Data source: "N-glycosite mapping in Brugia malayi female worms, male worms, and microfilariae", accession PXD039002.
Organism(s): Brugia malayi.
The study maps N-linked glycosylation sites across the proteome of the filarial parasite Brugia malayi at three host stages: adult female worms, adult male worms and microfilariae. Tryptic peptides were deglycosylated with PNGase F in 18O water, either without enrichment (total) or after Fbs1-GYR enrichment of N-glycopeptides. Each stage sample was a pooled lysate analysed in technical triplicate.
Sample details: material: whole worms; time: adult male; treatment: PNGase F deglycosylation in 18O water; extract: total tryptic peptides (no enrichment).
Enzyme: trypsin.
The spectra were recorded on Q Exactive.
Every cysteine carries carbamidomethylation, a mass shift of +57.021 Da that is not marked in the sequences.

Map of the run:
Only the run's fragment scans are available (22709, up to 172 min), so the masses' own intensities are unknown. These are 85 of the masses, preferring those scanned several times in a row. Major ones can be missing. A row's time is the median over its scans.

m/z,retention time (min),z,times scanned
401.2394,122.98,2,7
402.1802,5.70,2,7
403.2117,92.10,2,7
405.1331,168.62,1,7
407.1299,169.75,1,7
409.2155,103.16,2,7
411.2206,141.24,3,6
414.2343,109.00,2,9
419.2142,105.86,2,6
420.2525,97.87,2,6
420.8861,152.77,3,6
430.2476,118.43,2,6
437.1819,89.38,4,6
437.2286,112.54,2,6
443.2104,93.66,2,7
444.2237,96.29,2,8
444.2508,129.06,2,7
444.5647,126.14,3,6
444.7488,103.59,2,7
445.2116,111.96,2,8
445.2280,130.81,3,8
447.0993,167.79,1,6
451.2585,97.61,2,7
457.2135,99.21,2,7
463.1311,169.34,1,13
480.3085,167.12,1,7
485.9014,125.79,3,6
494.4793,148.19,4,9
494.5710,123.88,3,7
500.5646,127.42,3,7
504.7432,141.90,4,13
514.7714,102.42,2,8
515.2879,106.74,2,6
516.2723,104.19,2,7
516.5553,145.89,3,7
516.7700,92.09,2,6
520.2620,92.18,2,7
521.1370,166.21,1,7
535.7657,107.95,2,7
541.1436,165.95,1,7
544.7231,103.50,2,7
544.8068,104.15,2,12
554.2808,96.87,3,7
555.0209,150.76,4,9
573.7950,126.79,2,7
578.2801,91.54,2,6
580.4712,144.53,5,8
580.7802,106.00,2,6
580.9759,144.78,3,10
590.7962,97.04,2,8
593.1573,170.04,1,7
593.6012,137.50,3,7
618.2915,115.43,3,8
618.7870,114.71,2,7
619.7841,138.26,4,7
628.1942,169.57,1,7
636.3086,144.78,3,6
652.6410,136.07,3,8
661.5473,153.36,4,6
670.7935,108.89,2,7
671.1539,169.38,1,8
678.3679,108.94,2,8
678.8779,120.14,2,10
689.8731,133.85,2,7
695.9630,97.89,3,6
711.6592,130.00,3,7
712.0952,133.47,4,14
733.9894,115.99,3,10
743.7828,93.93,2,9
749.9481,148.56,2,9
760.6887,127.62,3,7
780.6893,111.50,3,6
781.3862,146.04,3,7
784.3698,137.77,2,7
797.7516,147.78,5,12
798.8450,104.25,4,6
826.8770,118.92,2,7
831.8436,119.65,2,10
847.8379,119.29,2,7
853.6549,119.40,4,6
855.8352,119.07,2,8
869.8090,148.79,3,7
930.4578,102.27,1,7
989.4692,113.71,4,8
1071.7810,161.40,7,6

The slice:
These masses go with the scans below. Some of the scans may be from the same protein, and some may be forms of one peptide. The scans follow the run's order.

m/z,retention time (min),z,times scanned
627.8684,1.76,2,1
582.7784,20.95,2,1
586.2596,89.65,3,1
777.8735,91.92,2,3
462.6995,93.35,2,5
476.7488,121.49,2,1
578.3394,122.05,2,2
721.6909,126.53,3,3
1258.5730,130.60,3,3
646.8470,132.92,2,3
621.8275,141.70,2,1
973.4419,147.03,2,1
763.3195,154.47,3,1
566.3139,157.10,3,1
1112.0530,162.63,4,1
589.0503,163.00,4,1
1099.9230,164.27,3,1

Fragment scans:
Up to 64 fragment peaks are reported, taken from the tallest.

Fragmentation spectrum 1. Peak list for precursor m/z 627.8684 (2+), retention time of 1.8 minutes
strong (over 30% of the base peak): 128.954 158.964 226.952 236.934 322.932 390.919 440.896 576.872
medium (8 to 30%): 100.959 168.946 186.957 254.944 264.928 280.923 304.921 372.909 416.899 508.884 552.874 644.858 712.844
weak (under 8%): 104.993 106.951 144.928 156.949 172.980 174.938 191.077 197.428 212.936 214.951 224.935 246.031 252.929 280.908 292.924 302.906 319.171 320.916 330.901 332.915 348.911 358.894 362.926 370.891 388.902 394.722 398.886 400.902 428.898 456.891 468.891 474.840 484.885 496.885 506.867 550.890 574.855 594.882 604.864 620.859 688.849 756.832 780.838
Peptide candidates: unidentified

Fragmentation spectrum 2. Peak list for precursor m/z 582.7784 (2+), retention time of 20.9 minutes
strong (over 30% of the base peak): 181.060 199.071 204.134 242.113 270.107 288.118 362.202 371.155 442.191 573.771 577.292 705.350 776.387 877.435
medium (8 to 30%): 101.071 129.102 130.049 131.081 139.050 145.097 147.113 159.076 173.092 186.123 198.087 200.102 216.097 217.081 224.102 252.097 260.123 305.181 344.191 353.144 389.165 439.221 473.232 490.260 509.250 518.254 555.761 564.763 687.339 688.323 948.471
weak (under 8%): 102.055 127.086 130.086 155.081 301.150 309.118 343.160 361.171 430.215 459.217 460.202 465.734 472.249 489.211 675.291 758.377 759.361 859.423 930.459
Peptide candidates:
#1 [+42.0106]-SSATAQSQGTGK [confident, 99%]
Protein: ADP/ATP translocase (Bm5459, A0A0I9N461)
Peak identities: y1 (147.113) | y2 (204.134) | y3 (305.181) | y4 (362.202) | y5 (490.260) | y6 (577.292) | y7 (705.350) | y8 (776.387) | y9 (877.435) | y9(2+) (439.221) | y10 (948.471) | y11(2+) (518.254) | b1 (130.049) | b2 (217.081) | b3 (288.118) | b4 (389.165) | b5 (460.202) | b7 (675.291) | y1-H2O (129.102) | y1-NH3 (130.086) | y2-H2O (186.123) | y4-H2O (344.191) | y5-H2O (472.249) | y5-NH3 (473.232) | y7-H2O (687.339) | y7-NH3 (688.323) | y8-H2O (758.377) | y8-NH3 (759.361) | y9-H2O (859.423) | y9-H2O(2+) (430.215) | y10-H2O (930.459) | y10-H2O(2+) (465.734) | y11-H2O(2+) (509.250) | b2-H2O (199.071) | b3-H2O (270.107) | b4-H2O (371.155) | b5-H2O (442.191) | a1 (102.055) | a3 (260.123) | a4 (361.171) | prec-H2O(2+) (573.771) | internal SA-CO (131.081) | internal AT-CO (145.097) | internal AT-H2O (155.081) | internal SA (159.076) | internal AT (173.092) | internal QS-H2O (198.087) | internal AQ (200.102) | internal QS (216.097) | internal TAQ (301.150) | Imm-Q (101.071)

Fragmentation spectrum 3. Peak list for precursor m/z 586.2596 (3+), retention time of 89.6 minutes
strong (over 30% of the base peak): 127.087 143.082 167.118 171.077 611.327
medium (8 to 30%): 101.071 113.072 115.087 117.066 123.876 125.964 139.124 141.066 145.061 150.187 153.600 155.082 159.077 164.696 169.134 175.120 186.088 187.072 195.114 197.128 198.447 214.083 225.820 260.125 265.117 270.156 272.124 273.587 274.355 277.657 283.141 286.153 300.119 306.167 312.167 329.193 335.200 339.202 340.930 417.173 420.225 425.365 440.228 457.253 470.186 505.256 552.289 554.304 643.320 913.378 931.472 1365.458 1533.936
Peptide candidates: no confident match

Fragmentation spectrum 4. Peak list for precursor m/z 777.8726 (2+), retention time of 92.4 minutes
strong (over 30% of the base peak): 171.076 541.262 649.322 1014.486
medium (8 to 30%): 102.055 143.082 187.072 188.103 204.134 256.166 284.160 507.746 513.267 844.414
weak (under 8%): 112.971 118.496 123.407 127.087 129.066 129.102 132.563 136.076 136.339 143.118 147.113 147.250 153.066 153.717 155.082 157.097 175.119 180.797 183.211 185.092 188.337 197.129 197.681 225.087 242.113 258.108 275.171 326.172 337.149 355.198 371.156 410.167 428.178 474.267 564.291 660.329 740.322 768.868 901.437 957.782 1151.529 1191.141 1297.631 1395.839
Peptide candidates: no confident match

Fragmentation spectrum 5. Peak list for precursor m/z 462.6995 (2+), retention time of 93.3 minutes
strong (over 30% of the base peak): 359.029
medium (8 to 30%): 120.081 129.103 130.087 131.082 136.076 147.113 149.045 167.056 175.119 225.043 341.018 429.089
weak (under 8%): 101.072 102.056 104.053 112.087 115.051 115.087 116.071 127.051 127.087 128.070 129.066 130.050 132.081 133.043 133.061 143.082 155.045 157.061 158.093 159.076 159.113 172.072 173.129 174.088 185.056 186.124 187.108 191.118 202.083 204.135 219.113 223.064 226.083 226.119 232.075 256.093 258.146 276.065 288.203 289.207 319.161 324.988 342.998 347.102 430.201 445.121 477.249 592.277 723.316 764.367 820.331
Peptide candidates:
#1 NSMDCAVK [probable, 90%]
Protein: a variant or close relative of ADP/ATP translocase (Bm5459, A0A0I9N461)
Peak identities: y1 (147.113) | y4 (477.249) | y5 (592.277) | y6 (723.316) | b2 (202.083) | y1-H2O (129.103) | y1-NH3 (130.087) | b2-NH3 (185.056) | a2 (174.088) | Imm-M (104.053) | Imm-C(cam) (133.043)

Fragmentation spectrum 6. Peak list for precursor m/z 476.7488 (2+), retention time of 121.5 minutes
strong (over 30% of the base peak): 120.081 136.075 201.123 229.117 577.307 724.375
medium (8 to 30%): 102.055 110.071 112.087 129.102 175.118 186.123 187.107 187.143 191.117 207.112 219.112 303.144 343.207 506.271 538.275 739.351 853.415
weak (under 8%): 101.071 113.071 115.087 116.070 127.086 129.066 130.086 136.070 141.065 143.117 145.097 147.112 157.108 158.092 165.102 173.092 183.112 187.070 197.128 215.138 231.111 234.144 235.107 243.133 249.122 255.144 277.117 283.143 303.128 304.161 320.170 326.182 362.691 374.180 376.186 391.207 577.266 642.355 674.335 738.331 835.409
Peptide candidates:
#1 VEFAYRPA [confident, 99%]
Protein: Bm8593 (Bm8593, A0A0J9Y9I6)
Peak identities: y2 (187.107) | y3 (343.207) | y4 (506.271) | y5 (577.307) | y6 (724.375) | y6(2+) (362.691) | y7 (853.415) | b2 (229.117) | b3 (376.186) | y3-NH3 (326.182) | y7-H2O (835.409) | a2 (201.123) | internal FA-CO (191.117) | internal AY-CO (207.112) | internal FA (219.112) | internal AY (235.107) | internal EF-CO (249.122) | internal EF (277.117) | internal YR (320.170) | internal AYR (391.207) | internal FAYR (538.275) | Imm-E (102.055) | Imm-R-NH3 (112.087) | Imm-F (120.081) | Imm-Y (136.075)

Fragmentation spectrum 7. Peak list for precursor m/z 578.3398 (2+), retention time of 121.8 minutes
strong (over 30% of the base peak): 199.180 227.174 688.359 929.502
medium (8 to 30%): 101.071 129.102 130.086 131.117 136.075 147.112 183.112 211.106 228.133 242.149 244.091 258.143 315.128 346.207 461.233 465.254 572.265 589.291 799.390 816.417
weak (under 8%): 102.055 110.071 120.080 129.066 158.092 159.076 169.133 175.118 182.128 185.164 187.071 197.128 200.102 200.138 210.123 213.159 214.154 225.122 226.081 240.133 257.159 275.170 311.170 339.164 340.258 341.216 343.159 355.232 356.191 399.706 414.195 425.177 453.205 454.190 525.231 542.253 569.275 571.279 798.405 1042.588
Peptide candidates:
#1 ILLQVQDAQK [confident, 99%]
Protein: a variant or close relative of ADP/ATP translocase (Bm5459, A0A0I9N461)
Peak identities: y1 (147.112) | y2 (275.170) | y3 (346.207) | y4 (461.233) | y5 (589.291) | y6 (688.359) | y7 (816.417) | y8 (929.502) | y8(2+) (465.254) | y9 (1042.588) | b2 (227.174) | b3 (340.258) | y1-H2O (129.102) | y1-NH3 (130.086) | y2-H2O (257.159) | y2-NH3 (258.143) | y5-H2O (571.279) | y5-NH3 (572.265) | y7-H2O (798.405) | y7-NH3 (799.390) | y7-H2O(2+) (399.706) | a2 (199.180) | internal DA-CO (159.076) | internal DA (187.071) | internal AQ (200.102) | internal QV-CO (200.138) | internal LQ-CO (214.154) | internal QV (228.133) | internal LQ (242.149) | internal QD (244.091) | internal QDA (315.128) | internal LQV (341.216) | internal VQD (343.159) | internal LLQ (355.232) | internal QVQ (356.191) | internal VQDA (414.195) | Imm-Q (101.071)

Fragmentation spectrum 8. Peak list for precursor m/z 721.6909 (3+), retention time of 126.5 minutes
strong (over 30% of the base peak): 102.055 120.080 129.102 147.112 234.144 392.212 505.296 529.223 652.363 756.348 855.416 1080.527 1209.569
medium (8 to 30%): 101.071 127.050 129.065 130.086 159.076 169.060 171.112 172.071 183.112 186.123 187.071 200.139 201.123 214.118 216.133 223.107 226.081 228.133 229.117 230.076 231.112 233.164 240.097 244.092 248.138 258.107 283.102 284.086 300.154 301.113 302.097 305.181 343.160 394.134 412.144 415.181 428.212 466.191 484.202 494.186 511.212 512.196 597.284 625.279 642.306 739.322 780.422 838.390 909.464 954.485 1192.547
Peptide candidates:
#1 LGEDNINVVEGNEQFISASK [confident, 99%]
Protein: Serine protease 1 (PRSS1, P00760, Bos taurus), a common contaminant
Peak identities: y1 (147.112) | y2 (234.144) | y3 (305.181) | y4 (392.212) | y5 (505.296) | y6 (652.363) | y7 (780.422) | y8 (909.464) | y10 (1080.527) | y11 (1209.569) | b2 (171.112) | b3 (300.154) | b4 (415.181) | b5 (529.223) | b6 (642.306) | b7 (756.348) | b8 (855.416) | b9 (954.485) | y1-H2O (129.102) | y1-NH3 (130.086) | y2-H2O (216.133) | y11-NH3 (1192.547) | b5-H2O (511.212) | b5-NH3 (512.196) | b6-NH3 (625.279) | b7-NH3 (739.322) | b8-NH3 (838.390) | internal SA (159.076) | internal GE-H2O (169.060) | internal GN (172.071) | internal IS-H2O (183.112) | internal NV-CO (186.123) | internal GE (187.071) | internal NI-CO (200.139) | internal IS (201.123) | internal NV (214.118) | internal NE-H2O (226.081) | internal NI (228.133) | internal VE (229.117) | internal DN (230.076) | internal EQ-H2O (240.097) | internal NE (244.092) | internal EQ (258.107) | internal EGN-H2O (283.102) | internal GED-H2O (284.086) | internal EGN (301.113) | internal GED (302.097) | internal DNI (343.160) | Imm-Q (101.071) | Imm-E (102.055) | Imm-F (120.080)

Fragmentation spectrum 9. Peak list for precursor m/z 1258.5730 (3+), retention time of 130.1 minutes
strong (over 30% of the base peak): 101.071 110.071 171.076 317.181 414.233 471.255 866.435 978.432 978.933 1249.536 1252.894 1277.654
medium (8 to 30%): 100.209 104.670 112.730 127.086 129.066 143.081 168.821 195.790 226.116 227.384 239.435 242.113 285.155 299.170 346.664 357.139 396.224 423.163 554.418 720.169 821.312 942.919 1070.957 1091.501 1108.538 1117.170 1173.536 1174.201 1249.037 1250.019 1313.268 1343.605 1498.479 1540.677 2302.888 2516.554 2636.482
Peptide candidates: no reliable match

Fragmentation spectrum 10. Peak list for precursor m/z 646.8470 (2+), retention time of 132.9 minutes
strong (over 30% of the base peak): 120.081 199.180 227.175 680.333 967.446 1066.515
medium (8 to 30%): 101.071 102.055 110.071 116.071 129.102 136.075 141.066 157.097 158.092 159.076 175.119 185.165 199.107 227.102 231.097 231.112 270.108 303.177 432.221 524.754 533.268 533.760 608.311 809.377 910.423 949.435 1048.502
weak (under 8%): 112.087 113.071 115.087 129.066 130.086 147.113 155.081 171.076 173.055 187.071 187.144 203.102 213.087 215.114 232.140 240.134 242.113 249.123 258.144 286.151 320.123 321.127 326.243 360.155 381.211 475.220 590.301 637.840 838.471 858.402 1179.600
Peptide candidates:
#1 LLVGTEFTEAGR [confident, 99%]
Protein: Bm8593 (Bm8593, A0A0J9Y9I6)
Peak identities: y1 (175.119) | y2 (232.140) | y3 (303.177) | y4 (432.221) | y5 (533.268) | y6 (680.333) | y7 (809.377) | y8 (910.423) | y9 (967.446) | y10 (1066.515) | y10(2+) (533.760) | y11 (1179.600) | y11(2+) (590.301) | b2 (227.175) | b3 (326.243) | y1-NH3 (158.092) | y2-NH3 (215.114) | y3-NH3 (286.151) | y9-H2O (949.435) | y9-H2O(2+) (475.220) | y10-H2O (1048.502) | y10-H2O(2+) (524.754) | a2 (199.180) | prec-H2O(2+) (637.840) | internal AG-CO (101.071) | internal AG (129.066) | internal VG-CO (129.102) | internal GT-H2O (141.066) | internal VG (157.097) | internal GT (159.076) | internal TE-CO (203.102) | internal TE-H2O (213.087) | internal TE (231.097) | internal FT-H2O (231.112) | internal VGT-H2O (240.134) | internal FT (249.123) | internal VGT (258.144) | Imm-E (102.055) | Imm-R-NH3 (112.087) | Imm-F (120.081)

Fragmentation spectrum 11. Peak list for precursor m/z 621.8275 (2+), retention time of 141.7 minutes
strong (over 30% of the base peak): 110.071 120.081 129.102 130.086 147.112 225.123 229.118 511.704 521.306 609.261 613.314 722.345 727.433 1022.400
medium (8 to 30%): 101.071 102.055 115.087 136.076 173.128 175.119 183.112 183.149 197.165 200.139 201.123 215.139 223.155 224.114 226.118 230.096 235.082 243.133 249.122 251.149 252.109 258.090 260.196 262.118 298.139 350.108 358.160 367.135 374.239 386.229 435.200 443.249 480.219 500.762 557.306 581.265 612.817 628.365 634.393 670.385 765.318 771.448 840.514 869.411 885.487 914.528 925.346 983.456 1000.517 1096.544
Peptide candidates:
#1 [+42.0106]-SLDNHLFNLK [confident, 99%]
Protein: BMA-DID-2, isoform b (bma-did-2, A0A1P6BMA1)
Peak identities: y1 (147.112) | y2 (260.196) | y3 (374.239) | y4 (521.306) | y5 (634.393) | y6 (771.448) | y6(2+) (386.229) | y7 (885.487) | y7(2+) (443.249) | y8 (1000.517) | y8(2+) (500.762) | y9(2+) (557.306) | b2 (243.133) | b3 (358.160) | b5 (609.261) | b6 (722.345) | b7 (869.411) | b8 (983.456) | b9 (1096.544) | y1-H2O (129.102) | y1-NH3 (130.086) | b2-H2O (225.123) | a1 (102.055) | a2 (215.139) | a5 (581.265) | prec-H2O(2+) (612.817) | prec-NH3(2+) (613.314) | internal LD-CO (201.123) | internal HL-CO (223.155) | internal NH-CO (224.114) | internal LD (229.118) | internal HL (251.149) | internal NH (252.109) | internal FN (262.118) | internal DNH (367.135) | internal LDNH (480.219) | Imm-H (110.071) | Imm-F (120.081)

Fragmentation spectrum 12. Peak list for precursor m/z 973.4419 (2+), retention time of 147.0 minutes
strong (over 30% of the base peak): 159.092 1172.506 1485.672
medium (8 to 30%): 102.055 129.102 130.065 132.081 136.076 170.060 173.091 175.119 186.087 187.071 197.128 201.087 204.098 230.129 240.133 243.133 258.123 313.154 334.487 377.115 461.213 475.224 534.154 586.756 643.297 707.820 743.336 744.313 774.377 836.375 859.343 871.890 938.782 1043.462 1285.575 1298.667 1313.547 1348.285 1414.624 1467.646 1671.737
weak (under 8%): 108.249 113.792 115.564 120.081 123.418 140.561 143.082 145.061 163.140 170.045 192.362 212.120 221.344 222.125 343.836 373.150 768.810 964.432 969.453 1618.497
Peptide candidates:
#1 KQQEDDDLAELEAWANA [confident, 99%]
Protein: Bm2970 (bma-vps-32.1, A0A0K0J890)
Peak identities: y2 (204.098) | y4 (461.213) | y7 (774.377) | b6 (744.313) | b7 (859.343) | b9 (1043.462) | b10 (1172.506) | b10(2+) (586.756) | b11 (1285.575) | b11(2+) (643.297) | b12 (1414.624) | b12(2+) (707.820) | b13 (1485.672) | b13(2+) (743.336) | b14 (1671.737) | b14(2+) (836.375) | b15(2+) (871.890) | y2-H2O (186.087) | y2-NH3 (187.071) | b2-NH3 (240.133) | b13-H2O (1467.646) | prec-H2O(2+) (964.432) | internal AE-CO (173.091) | internal AE (201.087) | internal AW-CO (230.129) | internal EL (243.133) | internal AW (258.123) | Imm-E (102.055) | Imm-W (159.092)

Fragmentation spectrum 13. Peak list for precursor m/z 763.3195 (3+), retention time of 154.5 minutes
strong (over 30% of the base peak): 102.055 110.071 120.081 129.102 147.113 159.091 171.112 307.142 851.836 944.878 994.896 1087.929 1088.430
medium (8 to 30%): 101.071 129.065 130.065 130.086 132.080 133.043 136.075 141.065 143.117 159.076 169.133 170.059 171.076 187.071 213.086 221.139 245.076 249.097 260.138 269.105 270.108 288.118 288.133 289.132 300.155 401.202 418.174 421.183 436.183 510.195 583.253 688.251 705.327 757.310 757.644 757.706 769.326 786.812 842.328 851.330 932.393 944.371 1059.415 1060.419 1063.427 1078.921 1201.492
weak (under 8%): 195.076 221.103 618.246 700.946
Peptide candidates:
#1 IGETWEDEQHMYWFECK [confident, 99%]
Protein: Abnormal cell migration protein 18-like fibronectin type I domain-containing protein (Bm4014, A0A4E9FDG0)
Peak identities: y1 (147.113) | y2 (307.142) | y3 (436.183) | y4 (583.253) | y5 (769.326) | y6 (932.393) | y7 (1063.427) | y11(2+) (786.812) | y12(2+) (851.330) | y13(2+) (944.371) | y14(2+) (994.896) | y15(2+) (1059.415) | y16(2+) (1087.929) | b2 (171.112) | b3 (300.155) | b4 (401.202) | y1-H2O (129.102) | y1-NH3 (130.086) | y2-H2O (289.132) | y3-H2O (418.174) | y12-H2O(2+) (842.328) | y16-H2O(2+) (1078.921) | a2 (143.117) | prec-H2O(3+) (757.310) | prec-NH3(3+) (757.644) | internal GE-CO (159.076) | internal GE (187.071) | internal ED (245.076) | internal TW-CO (260.138) | internal HM (269.105) | internal GET-H2O (270.108) | internal GET (288.118) | internal TW (288.133) | internal DEQH (510.195) | internal HMYW (618.246) | Imm-Q (101.071) | Imm-E (102.055) | Imm-H (110.071) | Imm-F (120.081) | Imm-C(cam) (133.043) | Imm-Y (136.075) | Imm-W (159.091) | y13(2+)+i (944.878) | y16(2+)+i (1088.430)

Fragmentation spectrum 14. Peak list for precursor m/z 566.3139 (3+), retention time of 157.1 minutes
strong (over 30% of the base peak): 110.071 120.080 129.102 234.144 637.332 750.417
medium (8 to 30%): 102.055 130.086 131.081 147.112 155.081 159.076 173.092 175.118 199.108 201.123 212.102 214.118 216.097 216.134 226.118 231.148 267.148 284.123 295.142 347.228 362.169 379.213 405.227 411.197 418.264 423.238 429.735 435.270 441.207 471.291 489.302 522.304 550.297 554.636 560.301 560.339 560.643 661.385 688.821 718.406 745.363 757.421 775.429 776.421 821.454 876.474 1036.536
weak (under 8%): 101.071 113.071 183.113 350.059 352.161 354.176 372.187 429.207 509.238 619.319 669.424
Peptide candidates:
#1 KFFVDLATGGTAAAISK [confident, 99%]
Protein: a variant or close relative of ADP/ATP translocase (Bm5459, A0A0I9N461)
Peak identities: y1 (147.112) | y2 (234.144) | y3 (347.228) | y4 (418.264) | y5 (489.302) | y6 (560.339) | y7 (661.385) | y8 (718.406) | y9 (775.429) | y10 (876.474) | b3 (423.238) | b4 (522.304) | b5 (637.332) | b6 (750.417) | b7 (821.454) | b10 (1036.536) | y1-H2O (129.102) | y1-NH3 (130.086) | y2-H2O (216.134) | y4-NH3(2+) (201.123) | y5-H2O (471.291) | y9-H2O (757.421) | y9-H2O(2+) (379.213) | y10-H2O(2+) (429.735) | b3-H2O (405.227) | b5-H2O (619.319) | internal TG-CO (131.081) | internal AT-H2O (155.081) | internal TG (159.076) | internal AT (173.092) | internal AAA (214.118) | internal TGG (216.097) | internal FF-CO (267.148) | internal FF (295.142) | internal FVD (362.169) | internal FFVD (509.238) | Imm-F (120.080)

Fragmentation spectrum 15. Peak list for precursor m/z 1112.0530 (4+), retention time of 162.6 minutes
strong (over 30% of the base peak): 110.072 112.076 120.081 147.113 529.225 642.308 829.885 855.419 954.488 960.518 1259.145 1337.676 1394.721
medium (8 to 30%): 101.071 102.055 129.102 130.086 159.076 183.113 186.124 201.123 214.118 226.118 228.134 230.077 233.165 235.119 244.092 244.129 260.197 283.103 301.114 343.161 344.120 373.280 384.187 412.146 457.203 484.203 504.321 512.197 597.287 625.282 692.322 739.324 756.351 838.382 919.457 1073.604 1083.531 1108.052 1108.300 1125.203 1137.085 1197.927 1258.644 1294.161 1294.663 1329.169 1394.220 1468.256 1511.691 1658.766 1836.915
Peptide candidates:
#1 LGEDNINVVEGNEQFISASK[+27.9949]SIVHPSYNSNTLNNDIMLIK [unlikely, 35%]
Protein: Serine protease 1 (PRSS1, P00760, Bos taurus), a common contaminant, if the peptide is right
Peak identities: y1 (147.113) | y2 (260.197) | y3 (373.280) | y4 (504.321) | y8 (960.518) | y9 (1073.604) | y16 (1836.915) | y20(2+) (1137.085) | y22(2+) (1258.644) | y23(2+) (1294.161) | y24(2+) (1337.676) | y25(2+) (1394.220) | b5 (529.225) | b6 (642.308) | b7 (756.351) | b8 (855.419) | b9 (954.488) | b10 (1083.531) | b14 (1511.691) | b15 (1658.766) | y1-H2O (129.102) | y1-NH3 (130.086) | y24-NH3(2+) (1329.169) | b5-NH3 (512.197) | b6-NH3 (625.282) | b7-NH3 (739.324) | internal SA (159.076) | internal IS-H2O (183.113) | internal NV-CO (186.124) | internal IS (201.123) | internal NV (214.118) | internal SK[+27.9949]-H2O (226.118) | internal NI (228.134) | internal DN (230.077) | internal HP (235.119) | internal NE (244.092) | internal SK[+27.9949] (244.129) | internal EGN-H2O (283.103) | internal EGN (301.114) | internal DNI (343.161) | internal NND (344.120) | internal DNIN (457.203) | Imm-Q (101.071) | Imm-E (102.055) | Imm-H (110.072) | Imm-F (120.081) | y22(2+)+i (1259.145) | y23(2+)+i (1294.663) | y25(2+)+i (1394.721)

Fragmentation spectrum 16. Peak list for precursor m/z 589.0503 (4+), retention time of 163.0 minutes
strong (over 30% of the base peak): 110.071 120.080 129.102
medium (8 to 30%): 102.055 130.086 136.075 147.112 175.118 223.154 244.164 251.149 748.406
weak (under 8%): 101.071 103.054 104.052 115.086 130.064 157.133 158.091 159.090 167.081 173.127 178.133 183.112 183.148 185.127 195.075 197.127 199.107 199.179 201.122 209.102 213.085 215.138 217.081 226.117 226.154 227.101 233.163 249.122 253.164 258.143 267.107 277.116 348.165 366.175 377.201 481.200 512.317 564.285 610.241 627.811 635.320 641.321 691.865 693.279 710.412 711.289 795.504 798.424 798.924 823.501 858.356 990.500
Peptide candidates:
#1 HIDDETFLIAAHEVANTVTEK [probable, 90%]
Protein: Malic enzyme (bma-men-1, A0A0J9XR90)
Peak identities: y1 (147.112) | y3 (377.201) | y9 (990.500) | y10(2+) (564.285) | y12(2+) (635.320) | y13(2+) (691.865) | y14(2+) (748.406) | b2 (251.149) | b3 (366.175) | b4 (481.200) | b5 (610.241) | b6 (711.289) | b7 (858.356) | y1-H2O (129.102) | y1-NH3 (130.086) | y2-H2O (258.143) | b3-H2O (348.165) | b6-H2O (693.279) | a2 (223.154) | internal IA-CO (157.133) | internal TV-CO (173.127) | internal TV-H2O (183.112) | internal IA (185.127) | internal TV (201.122) | internal AH (209.102) | internal TF (249.122) | internal HE (267.107) | Imm-E (102.055) | Imm-H (110.071) | Imm-F (120.080)

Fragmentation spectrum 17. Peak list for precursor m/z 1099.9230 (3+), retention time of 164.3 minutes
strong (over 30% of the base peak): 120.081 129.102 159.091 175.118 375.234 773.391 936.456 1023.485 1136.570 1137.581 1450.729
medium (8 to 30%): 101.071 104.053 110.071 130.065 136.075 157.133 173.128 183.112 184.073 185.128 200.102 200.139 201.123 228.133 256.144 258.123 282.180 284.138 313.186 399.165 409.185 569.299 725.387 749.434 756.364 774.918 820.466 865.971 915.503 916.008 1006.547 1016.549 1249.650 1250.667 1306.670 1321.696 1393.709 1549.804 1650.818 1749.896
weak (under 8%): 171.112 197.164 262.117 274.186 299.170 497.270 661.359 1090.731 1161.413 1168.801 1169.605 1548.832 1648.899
Peptide candidates:
#1 KLNFFVAWMIAQVVTVGSGILSYPWDTVR [confident, 99%]
Protein: ADP/ATP translocase (Bm5459, A0A0I9N461)
Peak identities: y1 (175.118) | y2 (274.186) | y3 (375.234) | y6 (773.391) | y7 (936.456) | y8 (1023.485) | y9 (1136.570) | y10 (1249.650) | y11 (1306.670) | y12 (1393.709) | y13 (1450.729) | y14 (1549.804) | y15 (1650.818) | y16 (1749.896) | b6 (749.434) | b7 (820.466) | b8 (1006.547) | b9 (1137.581) | b9(2+) (569.299) | b10 (1250.667) | b11 (1321.696) | b11(2+) (661.359) | b12(2+) (725.387) | b13 (1548.832) | b13(2+) (774.918) | y6-NH3 (756.364) | b15-H2O(2+) (865.971) | b16-H2O(2+) (915.503) | b16-NH3(2+) (916.008) | b19-NH3(2+) (1016.549) | internal IA-CO (157.133) | internal VA (171.112) | internal VT-CO (173.128) | internal VT-H2O (183.112) | internal IA (185.128) | internal AQ (200.102) | internal LN-CO (200.139) | internal VT (201.123) | internal LN (228.133) | internal PW-CO (256.144) | internal AW (258.123) | internal NF (262.117) | internal PW (284.138) | internal AQV (299.170) | internal IAQ (313.186) | internal PWD (399.165) | internal NFF (409.185) | Imm-Q (101.071) | Imm-M (104.053) | Imm-F (120.081) | Imm-Y (136.075) | Imm-W (159.091)

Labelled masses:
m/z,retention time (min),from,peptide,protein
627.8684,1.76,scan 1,unknown,-
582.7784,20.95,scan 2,[+42.0106]-SSATAQSQGTGK,ADP/ATP translocase (A0A0I9N461)
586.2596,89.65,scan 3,unknown,-
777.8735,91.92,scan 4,unknown,-
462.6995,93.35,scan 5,NSMDCAVK,a variant or close relative of ADP/ATP translocase (A0A0I9N461)
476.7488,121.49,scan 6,VEFAYRPA,Bm8593 (A0A0J9Y9I6)
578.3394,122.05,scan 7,ILLQVQDAQK,a variant or close relative of ADP/ATP translocase (A0A0I9N461)
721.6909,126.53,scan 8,LGEDNINVVEGNEQFISASK,"PRSS1 of Bos taurus, a contaminant"
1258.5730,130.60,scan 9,unknown,-
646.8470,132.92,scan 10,LLVGTEFTEAGR,Bm8593 (A0A0J9Y9I6)
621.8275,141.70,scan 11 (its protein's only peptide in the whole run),[+42.0106]-SLDNHLFNLK,bma-did-2 (rests on one peptide)
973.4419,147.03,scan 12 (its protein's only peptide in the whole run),KQQEDDDLAELEAWANA,bma-vps-32.1 (rests on one peptide)
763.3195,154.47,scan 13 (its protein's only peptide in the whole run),IGETWEDEQHMYWFECK,Abnormal cell migration protein 18-like fibronectin type I domain-containing protein (A0A4E9FDG0) (rests on one peptide)
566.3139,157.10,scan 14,KFFVDLATGGTAAAISK,a variant or close relative of ADP/ATP translocase (A0A0I9N461)
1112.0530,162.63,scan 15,LGEDNINVVEGNEQFISASK[+27.9949]SIVHPSYNSNTLNNDIMLIK (only a guess),"PRSS1 of Bos taurus, a contaminant, if the peptide is right"
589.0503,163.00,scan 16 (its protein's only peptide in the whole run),HIDDETFLIAAHEVANTVTEK,bma-men-1 (rests on one peptide)
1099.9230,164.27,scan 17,KLNFFVAWMIAQVVTVGSGILSYPWDTVR,ADP/ATP translocase (A0A0I9N461)

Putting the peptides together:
- Scans 2, 5, 7, 14 and 17: 5 peptides of ADP/ATP translocase (Bm5459, A0A0I9N461) or of its close relatives.
- Scans 6 and 10: 2 peptides of Bm8593 (Bm8593, A0A0J9Y9I6). These scans cover residues 65-76 and 88-95 of its 95 residues.